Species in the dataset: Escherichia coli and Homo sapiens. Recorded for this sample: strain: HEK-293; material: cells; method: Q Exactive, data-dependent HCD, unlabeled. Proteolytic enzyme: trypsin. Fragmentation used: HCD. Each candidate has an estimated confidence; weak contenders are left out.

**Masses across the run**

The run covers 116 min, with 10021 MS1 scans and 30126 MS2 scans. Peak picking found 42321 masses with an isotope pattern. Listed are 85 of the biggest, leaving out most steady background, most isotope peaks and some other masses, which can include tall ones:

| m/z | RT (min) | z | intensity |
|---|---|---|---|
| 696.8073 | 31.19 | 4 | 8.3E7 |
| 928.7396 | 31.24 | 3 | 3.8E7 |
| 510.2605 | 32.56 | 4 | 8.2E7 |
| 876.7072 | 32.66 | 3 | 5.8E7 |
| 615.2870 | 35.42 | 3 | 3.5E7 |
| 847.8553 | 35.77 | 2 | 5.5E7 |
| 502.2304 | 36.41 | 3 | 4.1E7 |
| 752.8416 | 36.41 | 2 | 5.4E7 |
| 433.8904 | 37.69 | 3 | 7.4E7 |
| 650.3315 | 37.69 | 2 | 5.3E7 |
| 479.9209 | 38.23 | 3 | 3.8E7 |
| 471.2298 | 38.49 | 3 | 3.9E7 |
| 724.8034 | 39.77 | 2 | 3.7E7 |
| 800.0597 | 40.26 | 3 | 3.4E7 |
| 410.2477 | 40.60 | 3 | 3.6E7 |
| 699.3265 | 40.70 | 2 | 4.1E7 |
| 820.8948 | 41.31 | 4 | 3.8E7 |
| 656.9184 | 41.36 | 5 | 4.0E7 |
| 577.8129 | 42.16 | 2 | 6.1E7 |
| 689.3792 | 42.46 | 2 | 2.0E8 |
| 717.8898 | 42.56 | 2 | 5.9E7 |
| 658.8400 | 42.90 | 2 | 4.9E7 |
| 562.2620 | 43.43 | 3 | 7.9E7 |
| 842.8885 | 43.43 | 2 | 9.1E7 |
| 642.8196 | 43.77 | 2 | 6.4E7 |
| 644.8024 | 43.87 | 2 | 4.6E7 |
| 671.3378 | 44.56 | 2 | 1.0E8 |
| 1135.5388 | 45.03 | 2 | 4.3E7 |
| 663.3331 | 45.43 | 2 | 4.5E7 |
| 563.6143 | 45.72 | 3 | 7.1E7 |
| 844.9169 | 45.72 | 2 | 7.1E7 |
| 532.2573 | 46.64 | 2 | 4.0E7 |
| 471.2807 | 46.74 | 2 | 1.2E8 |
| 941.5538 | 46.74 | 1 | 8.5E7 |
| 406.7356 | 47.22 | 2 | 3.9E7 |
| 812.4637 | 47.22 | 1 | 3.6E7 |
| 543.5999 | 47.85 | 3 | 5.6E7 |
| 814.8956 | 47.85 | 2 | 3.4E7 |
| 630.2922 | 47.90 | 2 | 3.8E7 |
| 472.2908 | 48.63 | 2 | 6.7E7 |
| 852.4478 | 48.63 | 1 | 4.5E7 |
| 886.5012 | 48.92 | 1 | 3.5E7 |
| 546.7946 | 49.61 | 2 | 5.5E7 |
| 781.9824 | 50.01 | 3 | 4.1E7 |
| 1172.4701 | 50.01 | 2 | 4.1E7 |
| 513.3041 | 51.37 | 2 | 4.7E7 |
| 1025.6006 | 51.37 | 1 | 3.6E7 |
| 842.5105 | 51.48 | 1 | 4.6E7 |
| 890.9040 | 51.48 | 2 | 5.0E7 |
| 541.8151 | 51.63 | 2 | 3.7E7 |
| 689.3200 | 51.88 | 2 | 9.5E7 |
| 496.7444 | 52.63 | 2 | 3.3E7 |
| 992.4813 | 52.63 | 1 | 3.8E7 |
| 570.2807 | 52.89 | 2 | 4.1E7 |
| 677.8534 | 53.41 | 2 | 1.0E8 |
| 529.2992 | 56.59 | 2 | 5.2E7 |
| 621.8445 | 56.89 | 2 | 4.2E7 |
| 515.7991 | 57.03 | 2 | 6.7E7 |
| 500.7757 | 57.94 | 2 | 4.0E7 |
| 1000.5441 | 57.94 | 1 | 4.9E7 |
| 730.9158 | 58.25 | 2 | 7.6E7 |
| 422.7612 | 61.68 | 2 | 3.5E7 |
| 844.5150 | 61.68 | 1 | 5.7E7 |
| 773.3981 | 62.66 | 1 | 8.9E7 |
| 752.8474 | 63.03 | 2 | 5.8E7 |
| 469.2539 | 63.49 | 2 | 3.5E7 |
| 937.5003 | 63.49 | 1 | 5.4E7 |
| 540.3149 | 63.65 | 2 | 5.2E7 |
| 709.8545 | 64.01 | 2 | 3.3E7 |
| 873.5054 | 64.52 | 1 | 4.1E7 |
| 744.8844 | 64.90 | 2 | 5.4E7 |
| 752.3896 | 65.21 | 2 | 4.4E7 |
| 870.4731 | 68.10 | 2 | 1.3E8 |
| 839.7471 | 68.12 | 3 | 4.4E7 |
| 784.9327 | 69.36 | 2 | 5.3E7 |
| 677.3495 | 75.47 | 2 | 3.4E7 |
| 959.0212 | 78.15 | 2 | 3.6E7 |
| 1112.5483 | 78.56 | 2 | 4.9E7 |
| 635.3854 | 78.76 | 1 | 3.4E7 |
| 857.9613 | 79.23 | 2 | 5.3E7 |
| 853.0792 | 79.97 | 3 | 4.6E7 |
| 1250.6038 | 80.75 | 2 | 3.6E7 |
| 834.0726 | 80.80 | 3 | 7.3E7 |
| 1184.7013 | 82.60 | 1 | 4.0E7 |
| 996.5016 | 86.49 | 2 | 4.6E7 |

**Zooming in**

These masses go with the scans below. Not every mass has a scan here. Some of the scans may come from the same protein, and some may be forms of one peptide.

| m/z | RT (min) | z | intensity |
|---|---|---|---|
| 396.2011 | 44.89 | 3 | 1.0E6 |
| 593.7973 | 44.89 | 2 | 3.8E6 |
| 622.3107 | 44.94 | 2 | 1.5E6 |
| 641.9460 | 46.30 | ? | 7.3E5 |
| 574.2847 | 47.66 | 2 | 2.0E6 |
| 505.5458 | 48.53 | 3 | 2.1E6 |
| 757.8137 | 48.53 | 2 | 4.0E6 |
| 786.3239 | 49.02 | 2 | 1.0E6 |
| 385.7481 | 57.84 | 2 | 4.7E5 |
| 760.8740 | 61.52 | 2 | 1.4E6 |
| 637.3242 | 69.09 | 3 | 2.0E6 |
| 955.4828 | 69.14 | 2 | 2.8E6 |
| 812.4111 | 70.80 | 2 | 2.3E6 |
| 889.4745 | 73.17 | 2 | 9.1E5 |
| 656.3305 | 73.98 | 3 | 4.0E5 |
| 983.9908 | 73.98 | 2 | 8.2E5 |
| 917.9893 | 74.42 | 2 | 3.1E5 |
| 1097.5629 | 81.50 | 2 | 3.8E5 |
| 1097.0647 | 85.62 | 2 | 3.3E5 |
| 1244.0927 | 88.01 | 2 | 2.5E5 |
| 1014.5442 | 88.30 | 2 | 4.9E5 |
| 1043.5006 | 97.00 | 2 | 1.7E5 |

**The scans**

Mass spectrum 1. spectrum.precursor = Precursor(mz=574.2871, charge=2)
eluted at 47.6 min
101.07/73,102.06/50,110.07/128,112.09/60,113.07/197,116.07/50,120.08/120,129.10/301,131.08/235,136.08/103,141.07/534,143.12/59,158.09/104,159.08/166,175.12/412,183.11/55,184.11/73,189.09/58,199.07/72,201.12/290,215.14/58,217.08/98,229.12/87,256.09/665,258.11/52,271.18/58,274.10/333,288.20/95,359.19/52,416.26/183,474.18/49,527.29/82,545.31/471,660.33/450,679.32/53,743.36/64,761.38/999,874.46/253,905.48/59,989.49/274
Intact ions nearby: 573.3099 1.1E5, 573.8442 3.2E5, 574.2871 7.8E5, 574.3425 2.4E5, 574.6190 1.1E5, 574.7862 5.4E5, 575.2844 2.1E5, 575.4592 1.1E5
Annotation: 101.07 (Imm-Q); 102.06 (Imm-E); 112.09 (Imm-R-NH3); 131.08 (a2); 141.07 (b2-H2O); 158.09 (y1-NH3); 159.08 (b2); 175.12 (y1); 189.09 (internal TD-CO); 199.07 (internal TD-H2O); 201.12 (internal DL-CO); 215.14 (internal LT); 217.08 (internal TD); 229.12 (internal DL); 256.09 (b3-H2O); 258.11 (internal EQ); 271.18 (y2-NH3); 274.10 (b3); 288.20 (y2); 416.26 (y3); 474.18 (internal TDEQ); 527.29 (y4-H2O); 545.31 (y4); 660.33 (y5); 761.38 (y6); 874.46 (y7); 989.49 (y8)
Possible sequences:
* GTDLTDEQIR, very strong
From: RNA-binding protein 12B (RBM12B, Q8IXT5, Homo sapiens)

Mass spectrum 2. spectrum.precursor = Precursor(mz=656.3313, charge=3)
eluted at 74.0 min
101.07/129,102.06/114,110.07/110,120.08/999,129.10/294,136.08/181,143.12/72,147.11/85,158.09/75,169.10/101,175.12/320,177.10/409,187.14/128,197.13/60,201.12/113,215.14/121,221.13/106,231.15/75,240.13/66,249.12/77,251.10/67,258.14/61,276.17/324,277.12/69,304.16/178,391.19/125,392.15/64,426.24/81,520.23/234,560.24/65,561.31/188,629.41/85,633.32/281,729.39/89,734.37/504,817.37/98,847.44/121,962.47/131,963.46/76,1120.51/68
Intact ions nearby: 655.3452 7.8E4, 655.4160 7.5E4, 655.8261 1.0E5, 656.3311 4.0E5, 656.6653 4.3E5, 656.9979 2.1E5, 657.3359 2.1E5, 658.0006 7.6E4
Annotation: 102.06 (Imm-E); 120.08 (Imm-F); 158.09 (y1-NH3); 169.10 (internal PA); 175.12 (y1); 177.10 (a1); 187.14 (internal IT-CO); 197.13 (internal IT-H2O); 215.14 (internal IT); 240.13 (internal KE-H2O); 249.12 (internal FE-CO); 258.14 (internal KE); 276.17 (a2); 277.12 (internal FE); 304.16 (b2); 391.19 (y3); 392.15 (internal FED); 426.24 (internal KEPA); 520.23 (y4); 560.24 (internal PAFED); 561.31 (b4); 633.32 (y5); 729.39 (b6); 734.37 (y6); 847.44 (y7); 962.47 (y8); 1120.51 (b9)
Possible sequences:
* (+57.02)-FVKEPAFEDITLESER, moderate
From: Pre-mRNA-processing factor 40 homolog A (PRPF40A, O75400, Homo sapiens), if the peptide is right

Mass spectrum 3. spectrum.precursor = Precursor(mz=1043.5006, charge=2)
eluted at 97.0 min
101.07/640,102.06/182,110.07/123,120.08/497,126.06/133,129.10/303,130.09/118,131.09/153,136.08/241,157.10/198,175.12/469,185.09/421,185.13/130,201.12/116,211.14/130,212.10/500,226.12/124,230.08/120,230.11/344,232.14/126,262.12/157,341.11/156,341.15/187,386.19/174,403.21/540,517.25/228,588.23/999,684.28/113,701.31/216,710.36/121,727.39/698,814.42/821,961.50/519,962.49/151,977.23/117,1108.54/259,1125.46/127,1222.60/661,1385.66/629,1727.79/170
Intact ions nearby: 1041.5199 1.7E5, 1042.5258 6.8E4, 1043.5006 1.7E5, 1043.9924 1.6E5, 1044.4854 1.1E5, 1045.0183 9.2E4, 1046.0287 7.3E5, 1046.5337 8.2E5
Annotation: 101.07 (a1); 102.06 (Imm-E); 120.08 (Imm-F); 136.08 (Imm-Y); 157.10 (internal SP-CO); 175.12 (y1); 185.09 (internal SP); 211.14 (internal PL); 212.10 (b2-H2O); 230.08 (internal ND); 230.11 (b2); 262.12 (internal NF); 341.15 (b3-H2O); 386.19 (y3-NH3); 403.21 (y3); 517.25 (y4); 588.23 (b5); 684.28 (b6-NH3); 701.31 (b6); 710.36 (y6-NH3); 727.39 (y6); 814.42 (y7); 1222.60 (y10); 1385.66 (y11)
Possible sequences:
* (+57.02)-ATENDIYNFFSPLNPMR, moderate
From: Heterogeneous nuclear ribonucleoprotein H2 (HNRNPH2, P55795, Homo sapiens), if the peptide is right

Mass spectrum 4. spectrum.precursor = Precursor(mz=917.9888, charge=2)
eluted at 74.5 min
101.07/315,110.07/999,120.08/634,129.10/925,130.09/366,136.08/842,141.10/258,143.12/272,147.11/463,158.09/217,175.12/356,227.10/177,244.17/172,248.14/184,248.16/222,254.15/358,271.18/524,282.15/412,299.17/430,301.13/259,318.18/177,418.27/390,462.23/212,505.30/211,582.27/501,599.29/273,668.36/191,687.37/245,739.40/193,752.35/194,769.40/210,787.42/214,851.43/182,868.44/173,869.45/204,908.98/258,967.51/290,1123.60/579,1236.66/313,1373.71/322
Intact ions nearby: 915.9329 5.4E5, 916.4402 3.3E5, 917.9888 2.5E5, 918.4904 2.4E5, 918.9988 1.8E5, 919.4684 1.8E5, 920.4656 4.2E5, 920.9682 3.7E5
Annotation: 101.07 (Imm-Q); 110.07 (Imm-H); 129.10 (y1-H2O); 130.09 (y1-NH3); 136.08 (Imm-Y); 147.11 (y1); 158.09 (a1); 248.16 (y2); 271.18 (a2); 282.15 (b2-NH3); 299.17 (b2); 301.13 (internal YH); 418.27 (y4); 462.23 (b3); 505.30 (y5); 582.27 (b4-NH3); 599.29 (b4); 668.36 (y6); 687.37 (y13 2+); 739.40 (y7); 769.40 (b6); 851.43 (b7-NH3); 868.44 (y8); 908.98 (p-H2O 2+); 967.51 (y9); 1123.60 (y11)
Possible sequences:
* (+57.02)-QLYHLGVVEAYSGLTK, moderate
From: ATP-dependent RNA helicase A (DHX9, Q08211, Homo sapiens), if the peptide is right

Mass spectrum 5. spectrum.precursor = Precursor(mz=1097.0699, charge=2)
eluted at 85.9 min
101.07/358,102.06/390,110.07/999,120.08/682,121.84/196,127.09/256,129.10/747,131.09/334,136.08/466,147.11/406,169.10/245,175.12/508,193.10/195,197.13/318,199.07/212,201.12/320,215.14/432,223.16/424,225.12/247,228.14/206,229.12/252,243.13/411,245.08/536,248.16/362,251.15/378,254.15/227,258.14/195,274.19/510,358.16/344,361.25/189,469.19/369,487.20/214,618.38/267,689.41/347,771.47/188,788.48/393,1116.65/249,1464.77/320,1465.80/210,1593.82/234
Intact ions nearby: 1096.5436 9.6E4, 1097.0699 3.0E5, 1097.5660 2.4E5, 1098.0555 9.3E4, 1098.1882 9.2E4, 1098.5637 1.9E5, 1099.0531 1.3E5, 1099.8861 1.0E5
Annotation: 101.07 (Imm-Q); 102.06 (a1); 129.10 (y1-H2O); 136.08 (Imm-Y); 147.11 (y1); 215.14 (a2); 225.12 (b2-H2O); 228.14 (internal VAG); 243.13 (b2); 248.16 (y2); 258.14 (internal GSL); 358.16 (internal LED); 361.25 (y3); 469.19 (b4-H2O); 487.20 (b4); 618.38 (y6); 689.41 (y7); 771.47 (y8-NH3); 788.48 (y8); 1116.65 (y11)
Possible sequences:
* ELEDLEGYQNTIVAGSLITK, strong
From: Pre-mRNA-processing factor 40 homolog A (PRPF40A, O75400, Homo sapiens)

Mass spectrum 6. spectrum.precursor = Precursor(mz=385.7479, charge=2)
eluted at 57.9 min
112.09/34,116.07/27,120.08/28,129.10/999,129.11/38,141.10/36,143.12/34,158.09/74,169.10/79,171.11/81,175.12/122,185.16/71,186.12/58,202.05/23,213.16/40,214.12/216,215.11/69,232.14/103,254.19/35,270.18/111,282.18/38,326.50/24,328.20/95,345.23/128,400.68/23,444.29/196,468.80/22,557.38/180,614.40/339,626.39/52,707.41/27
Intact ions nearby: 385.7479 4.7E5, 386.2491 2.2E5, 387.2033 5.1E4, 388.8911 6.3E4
Annotation: 112.09 (Imm-R-NH3); 129.11 (Imm-R); 158.09 (y1-NH3); 175.12 (y1); 215.11 (y2-NH3); 232.14 (y2); 270.18 (b5 2+); 328.20 (y3-NH3); 345.23 (y3)
Possible sequences:
* KSPLLGR, weak
* KSPILGR, weak
These differ only by I and L, which have the same mass.
From: Tolloid-like protein 1 (TLL1, O43897, Homo sapiens)

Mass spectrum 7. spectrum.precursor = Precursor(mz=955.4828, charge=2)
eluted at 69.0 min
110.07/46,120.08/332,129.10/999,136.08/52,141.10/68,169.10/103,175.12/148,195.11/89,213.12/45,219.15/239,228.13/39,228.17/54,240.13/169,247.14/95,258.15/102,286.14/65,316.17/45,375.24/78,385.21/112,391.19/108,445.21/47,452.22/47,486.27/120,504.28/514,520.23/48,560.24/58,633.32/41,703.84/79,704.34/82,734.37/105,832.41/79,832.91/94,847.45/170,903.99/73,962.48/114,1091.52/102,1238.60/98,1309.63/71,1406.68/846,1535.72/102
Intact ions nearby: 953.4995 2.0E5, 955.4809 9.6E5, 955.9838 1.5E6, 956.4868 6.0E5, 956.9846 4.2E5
Annotation: 120.08 (Imm-F); 141.10 (internal PA-CO); 169.10 (internal PA); 175.12 (y1); 219.15 (a2); 228.17 (internal VK); 240.13 (internal KE-H2O); 247.14 (b2); 258.15 (internal KE); 316.17 (internal PAF); 375.24 (b3); 391.19 (y3); 445.21 (internal EPAF); 486.27 (b4-H2O); 504.28 (b4); 520.23 (y4); 560.24 (internal PAFED); 633.32 (y5); 703.84 (y12 2+); 704.34 (y12 2+ isotope); 734.37 (y6); 832.41 (y14 2+); 832.91 (y14 2+ isotope); 847.45 (y7); 962.48 (y8); 1091.52 (y9); 1238.60 (y10); 1309.63 (y11); 1406.68 (y12); 1535.72 (y13)
Possible sequences:
* FVKEPAFEDITLESER, very strong
From: Pre-mRNA-processing factor 40 homolog A (PRPF40A, O75400, Homo sapiens)

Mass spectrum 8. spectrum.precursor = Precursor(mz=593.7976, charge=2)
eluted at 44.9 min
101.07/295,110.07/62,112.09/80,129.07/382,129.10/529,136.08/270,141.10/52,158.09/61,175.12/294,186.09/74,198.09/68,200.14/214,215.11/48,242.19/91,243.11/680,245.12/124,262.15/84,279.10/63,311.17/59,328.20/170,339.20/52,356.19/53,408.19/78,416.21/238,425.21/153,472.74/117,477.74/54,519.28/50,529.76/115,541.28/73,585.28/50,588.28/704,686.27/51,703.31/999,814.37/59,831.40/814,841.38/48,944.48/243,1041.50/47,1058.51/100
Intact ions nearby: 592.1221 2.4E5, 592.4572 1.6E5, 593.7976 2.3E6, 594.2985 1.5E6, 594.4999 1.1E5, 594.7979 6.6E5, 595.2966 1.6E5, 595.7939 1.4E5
Annotation: 101.07 (a2); 112.09 (Imm-R-NH3); 129.07 (b2); 136.08 (Imm-Y); 158.09 (y1-NH3); 175.12 (y1); 186.09 (internal AN); 215.11 (a3); 242.19 (internal LK); 243.11 (b3); 245.12 (y2-NH3); 262.15 (y2); 279.10 (internal DY); 328.20 (a4); 356.19 (b4); 408.19 (y3-NH3); 416.21 (y6 2+); 425.21 (y3); 472.74 (y7 2+); 529.76 (y8 2+); 585.28 (p-NH3 2+); 588.28 (y4); 686.27 (y5-NH3); 703.31 (y5); 814.37 (y6-NH3); 831.40 (y6); 944.48 (y7); 1041.50 (y8-NH3)
Possible sequences:
* GANLKDYYSR, very strong
From: ATP-dependent RNA helicase A (DHX9, Q08211, Homo sapiens)

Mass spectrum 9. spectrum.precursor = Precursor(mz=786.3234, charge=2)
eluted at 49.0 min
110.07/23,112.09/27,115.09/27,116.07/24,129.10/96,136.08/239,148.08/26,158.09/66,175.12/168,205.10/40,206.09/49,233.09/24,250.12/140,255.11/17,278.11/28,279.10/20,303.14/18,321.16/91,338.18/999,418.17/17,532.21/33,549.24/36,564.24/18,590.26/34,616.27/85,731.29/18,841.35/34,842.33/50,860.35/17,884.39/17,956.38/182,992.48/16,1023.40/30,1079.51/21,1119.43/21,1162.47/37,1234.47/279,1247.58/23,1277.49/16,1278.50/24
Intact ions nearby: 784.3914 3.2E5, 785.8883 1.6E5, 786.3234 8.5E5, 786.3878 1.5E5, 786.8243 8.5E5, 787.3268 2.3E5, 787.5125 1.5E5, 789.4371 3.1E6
Annotation: 112.09 (Imm-R-NH3); 136.08 (Imm-Y); 158.09 (y1-NH3); 175.12 (y1); 250.12 (a2); 278.11 (b2); 279.10 (internal YD); 321.16 (y2-NH3); 338.18 (y2); 532.21 (b4-NH3); 549.24 (b4); 564.24 (internal DRYE); 590.26 (y8 2+); 616.27 (y4); 841.35 (b6); 842.33 (y6-H2O); 860.35 (y6); 956.38 (b7); 1023.40 (y7); 1119.43 (b8); 1162.47 (y8-NH3); 1234.47 (b9); 1277.49 (y9-NH3); 1278.50 (y9-NH3 isotope)
Possible sequences:
* (+57.02)-GYDRYEDYDYR, moderate
From: Transformer-2 protein homolog alpha (TRA2A, Q13595, Homo sapiens), if the peptide is right

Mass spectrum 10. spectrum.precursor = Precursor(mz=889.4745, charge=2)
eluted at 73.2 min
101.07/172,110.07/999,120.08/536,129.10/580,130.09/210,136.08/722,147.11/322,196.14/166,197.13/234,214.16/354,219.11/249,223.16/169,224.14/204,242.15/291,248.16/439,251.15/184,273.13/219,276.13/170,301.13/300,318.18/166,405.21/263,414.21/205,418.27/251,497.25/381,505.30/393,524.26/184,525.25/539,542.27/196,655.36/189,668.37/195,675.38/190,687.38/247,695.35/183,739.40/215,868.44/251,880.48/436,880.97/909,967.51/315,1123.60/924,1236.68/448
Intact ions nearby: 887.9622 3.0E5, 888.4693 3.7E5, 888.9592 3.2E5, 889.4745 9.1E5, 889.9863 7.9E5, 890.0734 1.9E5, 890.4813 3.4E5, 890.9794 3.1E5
Annotation: 101.07 (a1); 110.07 (Imm-H); 129.10 (y1-H2O); 130.09 (y1-NH3); 136.08 (Imm-Y); 147.11 (y1); 214.16 (a2); 223.16 (internal HL-CO); 224.14 (b2-H2O); 242.15 (b2); 248.16 (y2); 251.15 (internal HL); 273.13 (internal YH-CO); 301.13 (internal YH); 405.21 (b3); 414.21 (internal LYH); 418.27 (y4); 505.30 (y5); 524.26 (b4-H2O); 525.25 (b4-NH3); 542.27 (b4); 655.36 (b5); 668.37 (y6); 687.38 (y13 2+); 695.35 (b6-NH3); 739.40 (y7); 868.44 (y8); 880.48 (p-H2O 2+); 880.97 (p-NH3 2+); 967.51 (y9); 1123.60 (y11); 1236.68 (y12)
Possible sequences:
* QLYHLGVVEAYSGLTK, very strong
From: ATP-dependent RNA helicase A (DHX9, Q08211, Homo sapiens)

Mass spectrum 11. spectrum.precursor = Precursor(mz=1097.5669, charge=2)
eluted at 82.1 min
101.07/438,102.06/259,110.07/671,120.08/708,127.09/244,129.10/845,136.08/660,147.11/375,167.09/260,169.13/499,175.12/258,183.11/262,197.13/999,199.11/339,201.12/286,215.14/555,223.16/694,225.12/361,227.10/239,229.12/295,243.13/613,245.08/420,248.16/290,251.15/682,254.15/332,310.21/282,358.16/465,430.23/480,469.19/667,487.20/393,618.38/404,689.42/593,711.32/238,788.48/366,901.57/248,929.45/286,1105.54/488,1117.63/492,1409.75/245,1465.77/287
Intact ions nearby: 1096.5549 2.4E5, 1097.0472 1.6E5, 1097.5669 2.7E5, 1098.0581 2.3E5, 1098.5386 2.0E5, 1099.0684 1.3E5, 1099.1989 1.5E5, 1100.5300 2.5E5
Against scan 5, the neutral mass is about 0.99 Da heavier. Shared peaks include that scan's b2, b4, y1, y2, y6, y7 and y8. Shifted by that mass: that scan's y11 to 1117.63.
Annotation: 101.07 (Imm-Q); 102.06 (a1); 129.10 (y1-H2O); 136.08 (Imm-Y); 147.11 (y1); 215.14 (a2); 225.12 (b2-H2O); 243.13 (b2); 248.16 (y2); 358.16 (internal LED); 469.19 (b4-H2O); 487.20 (b4); 618.38 (y6); 689.42 (y7); 711.32 (b6-H2O); 788.48 (y8); 901.57 (y9); 1117.63 (y11); 1465.77 (y14)
Possible sequences:
* ELEDLEGYQN(+0.98)TIVAGSLITK, strong
From: Pre-mRNA-processing factor 40 homolog A (PRPF40A, O75400, Homo sapiens)

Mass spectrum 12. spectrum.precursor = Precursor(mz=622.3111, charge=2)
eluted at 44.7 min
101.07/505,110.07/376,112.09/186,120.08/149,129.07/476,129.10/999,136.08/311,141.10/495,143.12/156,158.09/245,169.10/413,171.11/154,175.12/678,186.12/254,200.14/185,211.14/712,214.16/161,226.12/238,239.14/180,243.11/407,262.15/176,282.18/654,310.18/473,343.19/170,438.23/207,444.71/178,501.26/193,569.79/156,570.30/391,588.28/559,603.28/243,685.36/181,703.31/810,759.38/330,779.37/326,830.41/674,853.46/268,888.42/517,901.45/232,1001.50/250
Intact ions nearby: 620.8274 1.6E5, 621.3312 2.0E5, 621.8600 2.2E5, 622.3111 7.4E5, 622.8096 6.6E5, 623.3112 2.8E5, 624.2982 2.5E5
Against scan 8, this peptide measures about 57.03 Da heavier. Recurring here: that scan's b2, b3, y1, y2, y4 and y5. Shifted by that mass, divided by the ion's charge: that scan's y6 to 888.42, y6 2+ to 444.71, y7 to 1001.50, y7 2+ to 501.26.
Annotation: 101.07 (a2); 112.09 (Imm-R-NH3); 129.07 (b2); 136.08 (Imm-Y); 158.09 (y1-NH3); 175.12 (y1); 243.11 (b3); 262.15 (y2); 444.71 (y6 2+); 501.26 (y7 2+); 588.28 (y4); 703.31 (y5); 888.42 (y6); 1001.50 (y7)
Possible sequences:
* GANLK(+57.02)DYYSR, moderate
From: ATP-dependent RNA helicase A (DHX9, Q08211, Homo sapiens), if the peptide is right

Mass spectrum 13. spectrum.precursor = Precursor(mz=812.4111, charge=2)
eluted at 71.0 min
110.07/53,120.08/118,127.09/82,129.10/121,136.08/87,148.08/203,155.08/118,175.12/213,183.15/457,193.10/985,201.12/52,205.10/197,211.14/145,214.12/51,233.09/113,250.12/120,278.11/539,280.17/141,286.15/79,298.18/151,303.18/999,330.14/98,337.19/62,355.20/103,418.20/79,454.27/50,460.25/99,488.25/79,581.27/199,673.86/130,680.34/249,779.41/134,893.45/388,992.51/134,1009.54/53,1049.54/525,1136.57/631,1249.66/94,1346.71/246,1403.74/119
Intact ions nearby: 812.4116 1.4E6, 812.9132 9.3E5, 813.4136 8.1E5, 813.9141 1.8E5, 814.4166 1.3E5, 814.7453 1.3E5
Annotation: 127.09 (internal GP-CO); 136.08 (Imm-Y); 155.08 (internal GP); 175.12 (y1); 183.15 (internal PL-CO); 193.10 (a1); 201.12 (internal LS); 211.14 (internal PL); 214.12 (internal VN); 250.12 (a2); 278.11 (b2); 280.17 (internal PLS-H2O); 286.15 (y2-NH3); 298.18 (internal PLS); 303.18 (y2); 355.20 (internal GPLS); 418.20 (y3); 454.27 (internal PLSGV); 460.25 (a4); 488.25 (b4); 581.27 (y4); 673.86 (y12 2+); 680.34 (y5); 779.41 (y6); 893.45 (y7); 992.51 (y8); 1049.54 (y9); 1136.57 (y10); 1249.66 (y11); 1346.71 (y12); 1403.74 (y13)
Possible sequences:
* (+57.02)-YGPLSGVNVVYDQR, strong
From: Transformer-2 protein homolog alpha (TRA2A, Q13595, Homo sapiens)

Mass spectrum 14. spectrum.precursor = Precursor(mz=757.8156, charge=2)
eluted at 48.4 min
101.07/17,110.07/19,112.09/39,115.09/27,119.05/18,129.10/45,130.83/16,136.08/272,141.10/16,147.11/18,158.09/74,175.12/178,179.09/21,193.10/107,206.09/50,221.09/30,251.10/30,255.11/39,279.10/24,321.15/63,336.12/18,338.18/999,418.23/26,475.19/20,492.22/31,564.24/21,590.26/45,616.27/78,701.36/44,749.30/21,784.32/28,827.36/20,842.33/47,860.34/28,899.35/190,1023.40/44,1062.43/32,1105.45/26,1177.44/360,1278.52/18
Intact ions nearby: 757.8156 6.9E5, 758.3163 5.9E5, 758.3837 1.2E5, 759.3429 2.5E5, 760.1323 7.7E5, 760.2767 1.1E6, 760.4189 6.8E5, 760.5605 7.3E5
Annotation: 112.09 (Imm-R-NH3); 136.08 (Imm-Y); 158.09 (y1-NH3); 175.12 (y1); 193.10 (a2); 221.09 (b2); 251.10 (internal YD-CO); 279.10 (internal YD); 321.15 (y2-NH3); 336.12 (b3); 338.18 (y2); 475.19 (b4-NH3); 492.22 (b4); 564.24 (internal DRYE); 590.26 (y8 2+); 616.27 (y4); 749.30 (p-NH3 2+); 784.32 (b6); 842.33 (y6-H2O); 860.34 (y6); 899.35 (b7); 1023.40 (y7); 1177.44 (b9)
Possible sequences:
* GYDRYEDYDYR, very strong
From: Transformer-2 protein homolog alpha (TRA2A, Q13595, Homo sapiens)

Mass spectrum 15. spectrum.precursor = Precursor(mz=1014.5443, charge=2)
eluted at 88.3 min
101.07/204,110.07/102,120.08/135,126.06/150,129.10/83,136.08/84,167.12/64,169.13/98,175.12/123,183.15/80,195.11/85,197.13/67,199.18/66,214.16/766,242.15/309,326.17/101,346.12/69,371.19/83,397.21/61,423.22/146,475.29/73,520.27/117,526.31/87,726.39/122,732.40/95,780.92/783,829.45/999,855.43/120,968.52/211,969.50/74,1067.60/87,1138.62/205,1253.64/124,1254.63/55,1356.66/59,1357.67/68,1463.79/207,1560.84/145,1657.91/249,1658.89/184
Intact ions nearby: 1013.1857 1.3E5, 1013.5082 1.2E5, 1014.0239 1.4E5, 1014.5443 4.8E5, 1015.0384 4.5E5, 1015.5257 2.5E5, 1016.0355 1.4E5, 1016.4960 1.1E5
Annotation: 101.07 (a1); 110.07 (Imm-H); 167.12 (internal PP-CO); 175.12 (y1); 195.11 (internal PP); 214.16 (a2); 242.15 (b2); 326.17 (internal PLD); 371.19 (b3); 397.21 (internal PLDA); 423.22 (internal PPLD); 520.27 (internal PPPLD); 526.31 (y4); 726.39 (y6); 732.40 (y13 2+); 780.92 (y14 2+); 829.45 (y15 2+); 855.43 (y7); 968.52 (y8); 1067.60 (y9); 1138.62 (y10); 1253.64 (y11); 1463.79 (y13); 1560.84 (y14); 1657.91 (y15)
Possible sequences:
* (+57.02)-AIEPPPLDAVIEAEHTLR, moderate
From: ATP-dependent RNA helicase A (DHX9, Q08211, Homo sapiens), if the peptide is right

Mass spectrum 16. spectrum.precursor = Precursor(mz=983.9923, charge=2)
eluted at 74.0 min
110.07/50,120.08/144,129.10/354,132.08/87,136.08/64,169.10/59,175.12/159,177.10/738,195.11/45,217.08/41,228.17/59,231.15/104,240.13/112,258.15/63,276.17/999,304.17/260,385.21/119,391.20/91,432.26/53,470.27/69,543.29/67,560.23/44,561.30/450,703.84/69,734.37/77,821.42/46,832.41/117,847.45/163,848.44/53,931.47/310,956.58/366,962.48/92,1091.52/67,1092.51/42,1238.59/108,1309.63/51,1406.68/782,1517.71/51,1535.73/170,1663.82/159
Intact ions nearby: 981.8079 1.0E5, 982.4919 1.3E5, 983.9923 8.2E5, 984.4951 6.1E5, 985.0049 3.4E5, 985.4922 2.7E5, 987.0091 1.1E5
Against scan 7, the neutral mass is about 57.02 Da heavier. Shared peaks include scan 7's y7, y8, y9, y10, y11, y12, y12 2+ and y13. Shifted by that mass: scan 7's b2 to 304.17, b3 to 432.26, b4 to 561.30.
Annotation: 120.08 (Imm-F); 169.10 (internal PA); 175.12 (y1); 177.10 (a1); 217.08 (internal ES); 228.17 (internal VK); 240.13 (internal KE-H2O); 258.15 (internal KE); 276.17 (a2); 304.17 (b2); 391.20 (y3); 432.26 (b3); 543.29 (b4-H2O); 560.23 (internal PAFED); 561.30 (b4); 703.84 (y12 2+); 734.37 (y6); 832.41 (b14 2+); 847.45 (y7); 962.48 (y8); 1091.52 (y9); 1238.59 (y10); 1309.63 (y11); 1406.68 (y12); 1517.71 (y13-H2O); 1535.73 (y13); 1663.82 (b14)
Possible sequences:
* (+57.02)-FVKEPAFEDITLESER, moderate
From: Pre-mRNA-processing factor 40 homolog A (PRPF40A, O75400, Homo sapiens), if the peptide is right

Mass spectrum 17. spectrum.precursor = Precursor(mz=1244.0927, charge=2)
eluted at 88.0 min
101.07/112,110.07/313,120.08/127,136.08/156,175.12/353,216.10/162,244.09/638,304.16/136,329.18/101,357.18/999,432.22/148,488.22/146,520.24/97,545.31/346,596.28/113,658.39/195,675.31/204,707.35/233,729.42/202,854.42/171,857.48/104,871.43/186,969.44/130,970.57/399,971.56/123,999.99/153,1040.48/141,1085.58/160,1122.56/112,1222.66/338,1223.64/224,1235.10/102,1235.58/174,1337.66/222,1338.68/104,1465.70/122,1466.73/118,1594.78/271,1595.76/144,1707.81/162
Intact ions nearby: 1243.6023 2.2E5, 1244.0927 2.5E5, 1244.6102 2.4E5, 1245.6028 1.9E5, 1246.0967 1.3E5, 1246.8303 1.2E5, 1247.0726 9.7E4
Annotation: 101.07 (Imm-Q); 110.07 (Imm-H); 136.08 (Imm-Y); 175.12 (y1); 216.10 (a2); 244.09 (b2); 304.16 (y2); 329.18 (a3); 357.18 (b3); 432.22 (y3); 488.22 (b4); 545.31 (y4); 658.39 (y5); 729.42 (y6); 857.48 (y7); 970.57 (y8); 1085.58 (y9); 1122.56 (y18 2+); 1222.66 (y10); 1235.10 (p-H2O 2+); 1235.58 (p-NH3 2+); 1337.66 (y11); 1466.73 (y12); 1595.76 (y13)
Possible sequences:
* NELMYQLEQ(+0.98)DHDLQAILQER, weak
* NELMYQLEQDHDLQ(+0.98)AILQER, very weak
Too few site-determining ions to place the modification firmly.
From: ATP-dependent RNA helicase A (DHX9, Q08211, Homo sapiens), if the peptide is right

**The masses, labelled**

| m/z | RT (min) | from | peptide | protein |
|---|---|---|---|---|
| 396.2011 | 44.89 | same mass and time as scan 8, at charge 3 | GANLKDYYSR | DHX9 |
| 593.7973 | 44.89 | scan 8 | GANLKDYYSR | DHX9 |
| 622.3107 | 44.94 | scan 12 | GANLK(+57.02)DYYSR (uncertain) | DHX9, if the peptide is right |
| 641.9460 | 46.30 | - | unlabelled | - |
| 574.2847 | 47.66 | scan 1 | GTDLTDEQIR | RBM12B |
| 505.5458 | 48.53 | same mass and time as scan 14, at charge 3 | GYDRYEDYDYR | TRA2A |
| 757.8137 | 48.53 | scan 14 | GYDRYEDYDYR | TRA2A |
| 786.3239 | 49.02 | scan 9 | (+57.02)-GYDRYEDYDYR (uncertain) | TRA2A, if the peptide is right |
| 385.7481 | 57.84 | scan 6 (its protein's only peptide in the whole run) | KSPLLGR (I or L uncertain) | TLL1 (rests on one peptide) |
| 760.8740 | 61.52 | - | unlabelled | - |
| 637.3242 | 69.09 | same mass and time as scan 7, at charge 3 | FVKEPAFEDITLESER | PRPF40A |
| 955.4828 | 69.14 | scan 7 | FVKEPAFEDITLESER | PRPF40A |
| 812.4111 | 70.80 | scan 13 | (+57.02)-YGPLSGVNVVYDQR | TRA2A |
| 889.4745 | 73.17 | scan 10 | QLYHLGVVEAYSGLTK | DHX9 |
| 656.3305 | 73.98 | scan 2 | (+57.02)-FVKEPAFEDITLESER (uncertain) | PRPF40A, if the peptide is right |
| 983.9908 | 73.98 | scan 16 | (+57.02)-FVKEPAFEDITLESER (uncertain) | PRPF40A, if the peptide is right |
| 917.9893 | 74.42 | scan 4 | (+57.02)-QLYHLGVVEAYSGLTK (uncertain) | DHX9, if the peptide is right |
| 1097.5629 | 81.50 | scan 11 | ELEDLEGYQN(+0.98)TIVAGSLITK | PRPF40A |
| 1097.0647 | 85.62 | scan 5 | ELEDLEGYQNTIVAGSLITK | PRPF40A |
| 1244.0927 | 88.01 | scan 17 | NELMYQLEQ(+0.98)DHDLQAILQER (only a guess) | DHX9, if the peptide is right |
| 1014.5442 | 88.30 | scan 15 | (+57.02)-AIEPPPLDAVIEAEHTLR (uncertain) | DHX9, if the peptide is right |
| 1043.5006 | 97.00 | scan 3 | (+57.02)-ATENDIYNFFSPLNPMR (uncertain) | HNRNPH2, if the peptide is right |

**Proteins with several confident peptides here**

- Scans 5, 7 and 11: 2 peptides of Pre-mRNA-processing factor 40 homolog A (PRPF40A, O75400, Homo sapiens). These scans cover residues 214-233 and 774-789 of its 957 residues. Scans 2 and 16 may belong here too.
- Scans 8 and 10: 2 peptides of ATP-dependent RNA helicase A (DHX9, Q08211, Homo sapiens). These scans cover residues 142-151 and 249-264 of its 1270 residues. Scans 4, 12, 15 and 17 may belong here too.
- Scans 13 and 14: 2 peptides of Transformer-2 protein homolog alpha (TRA2A, Q13595, Homo sapiens). These scans cover residues 142-155 and 245-255 of its 282 residues. Scan 9 may belong here too.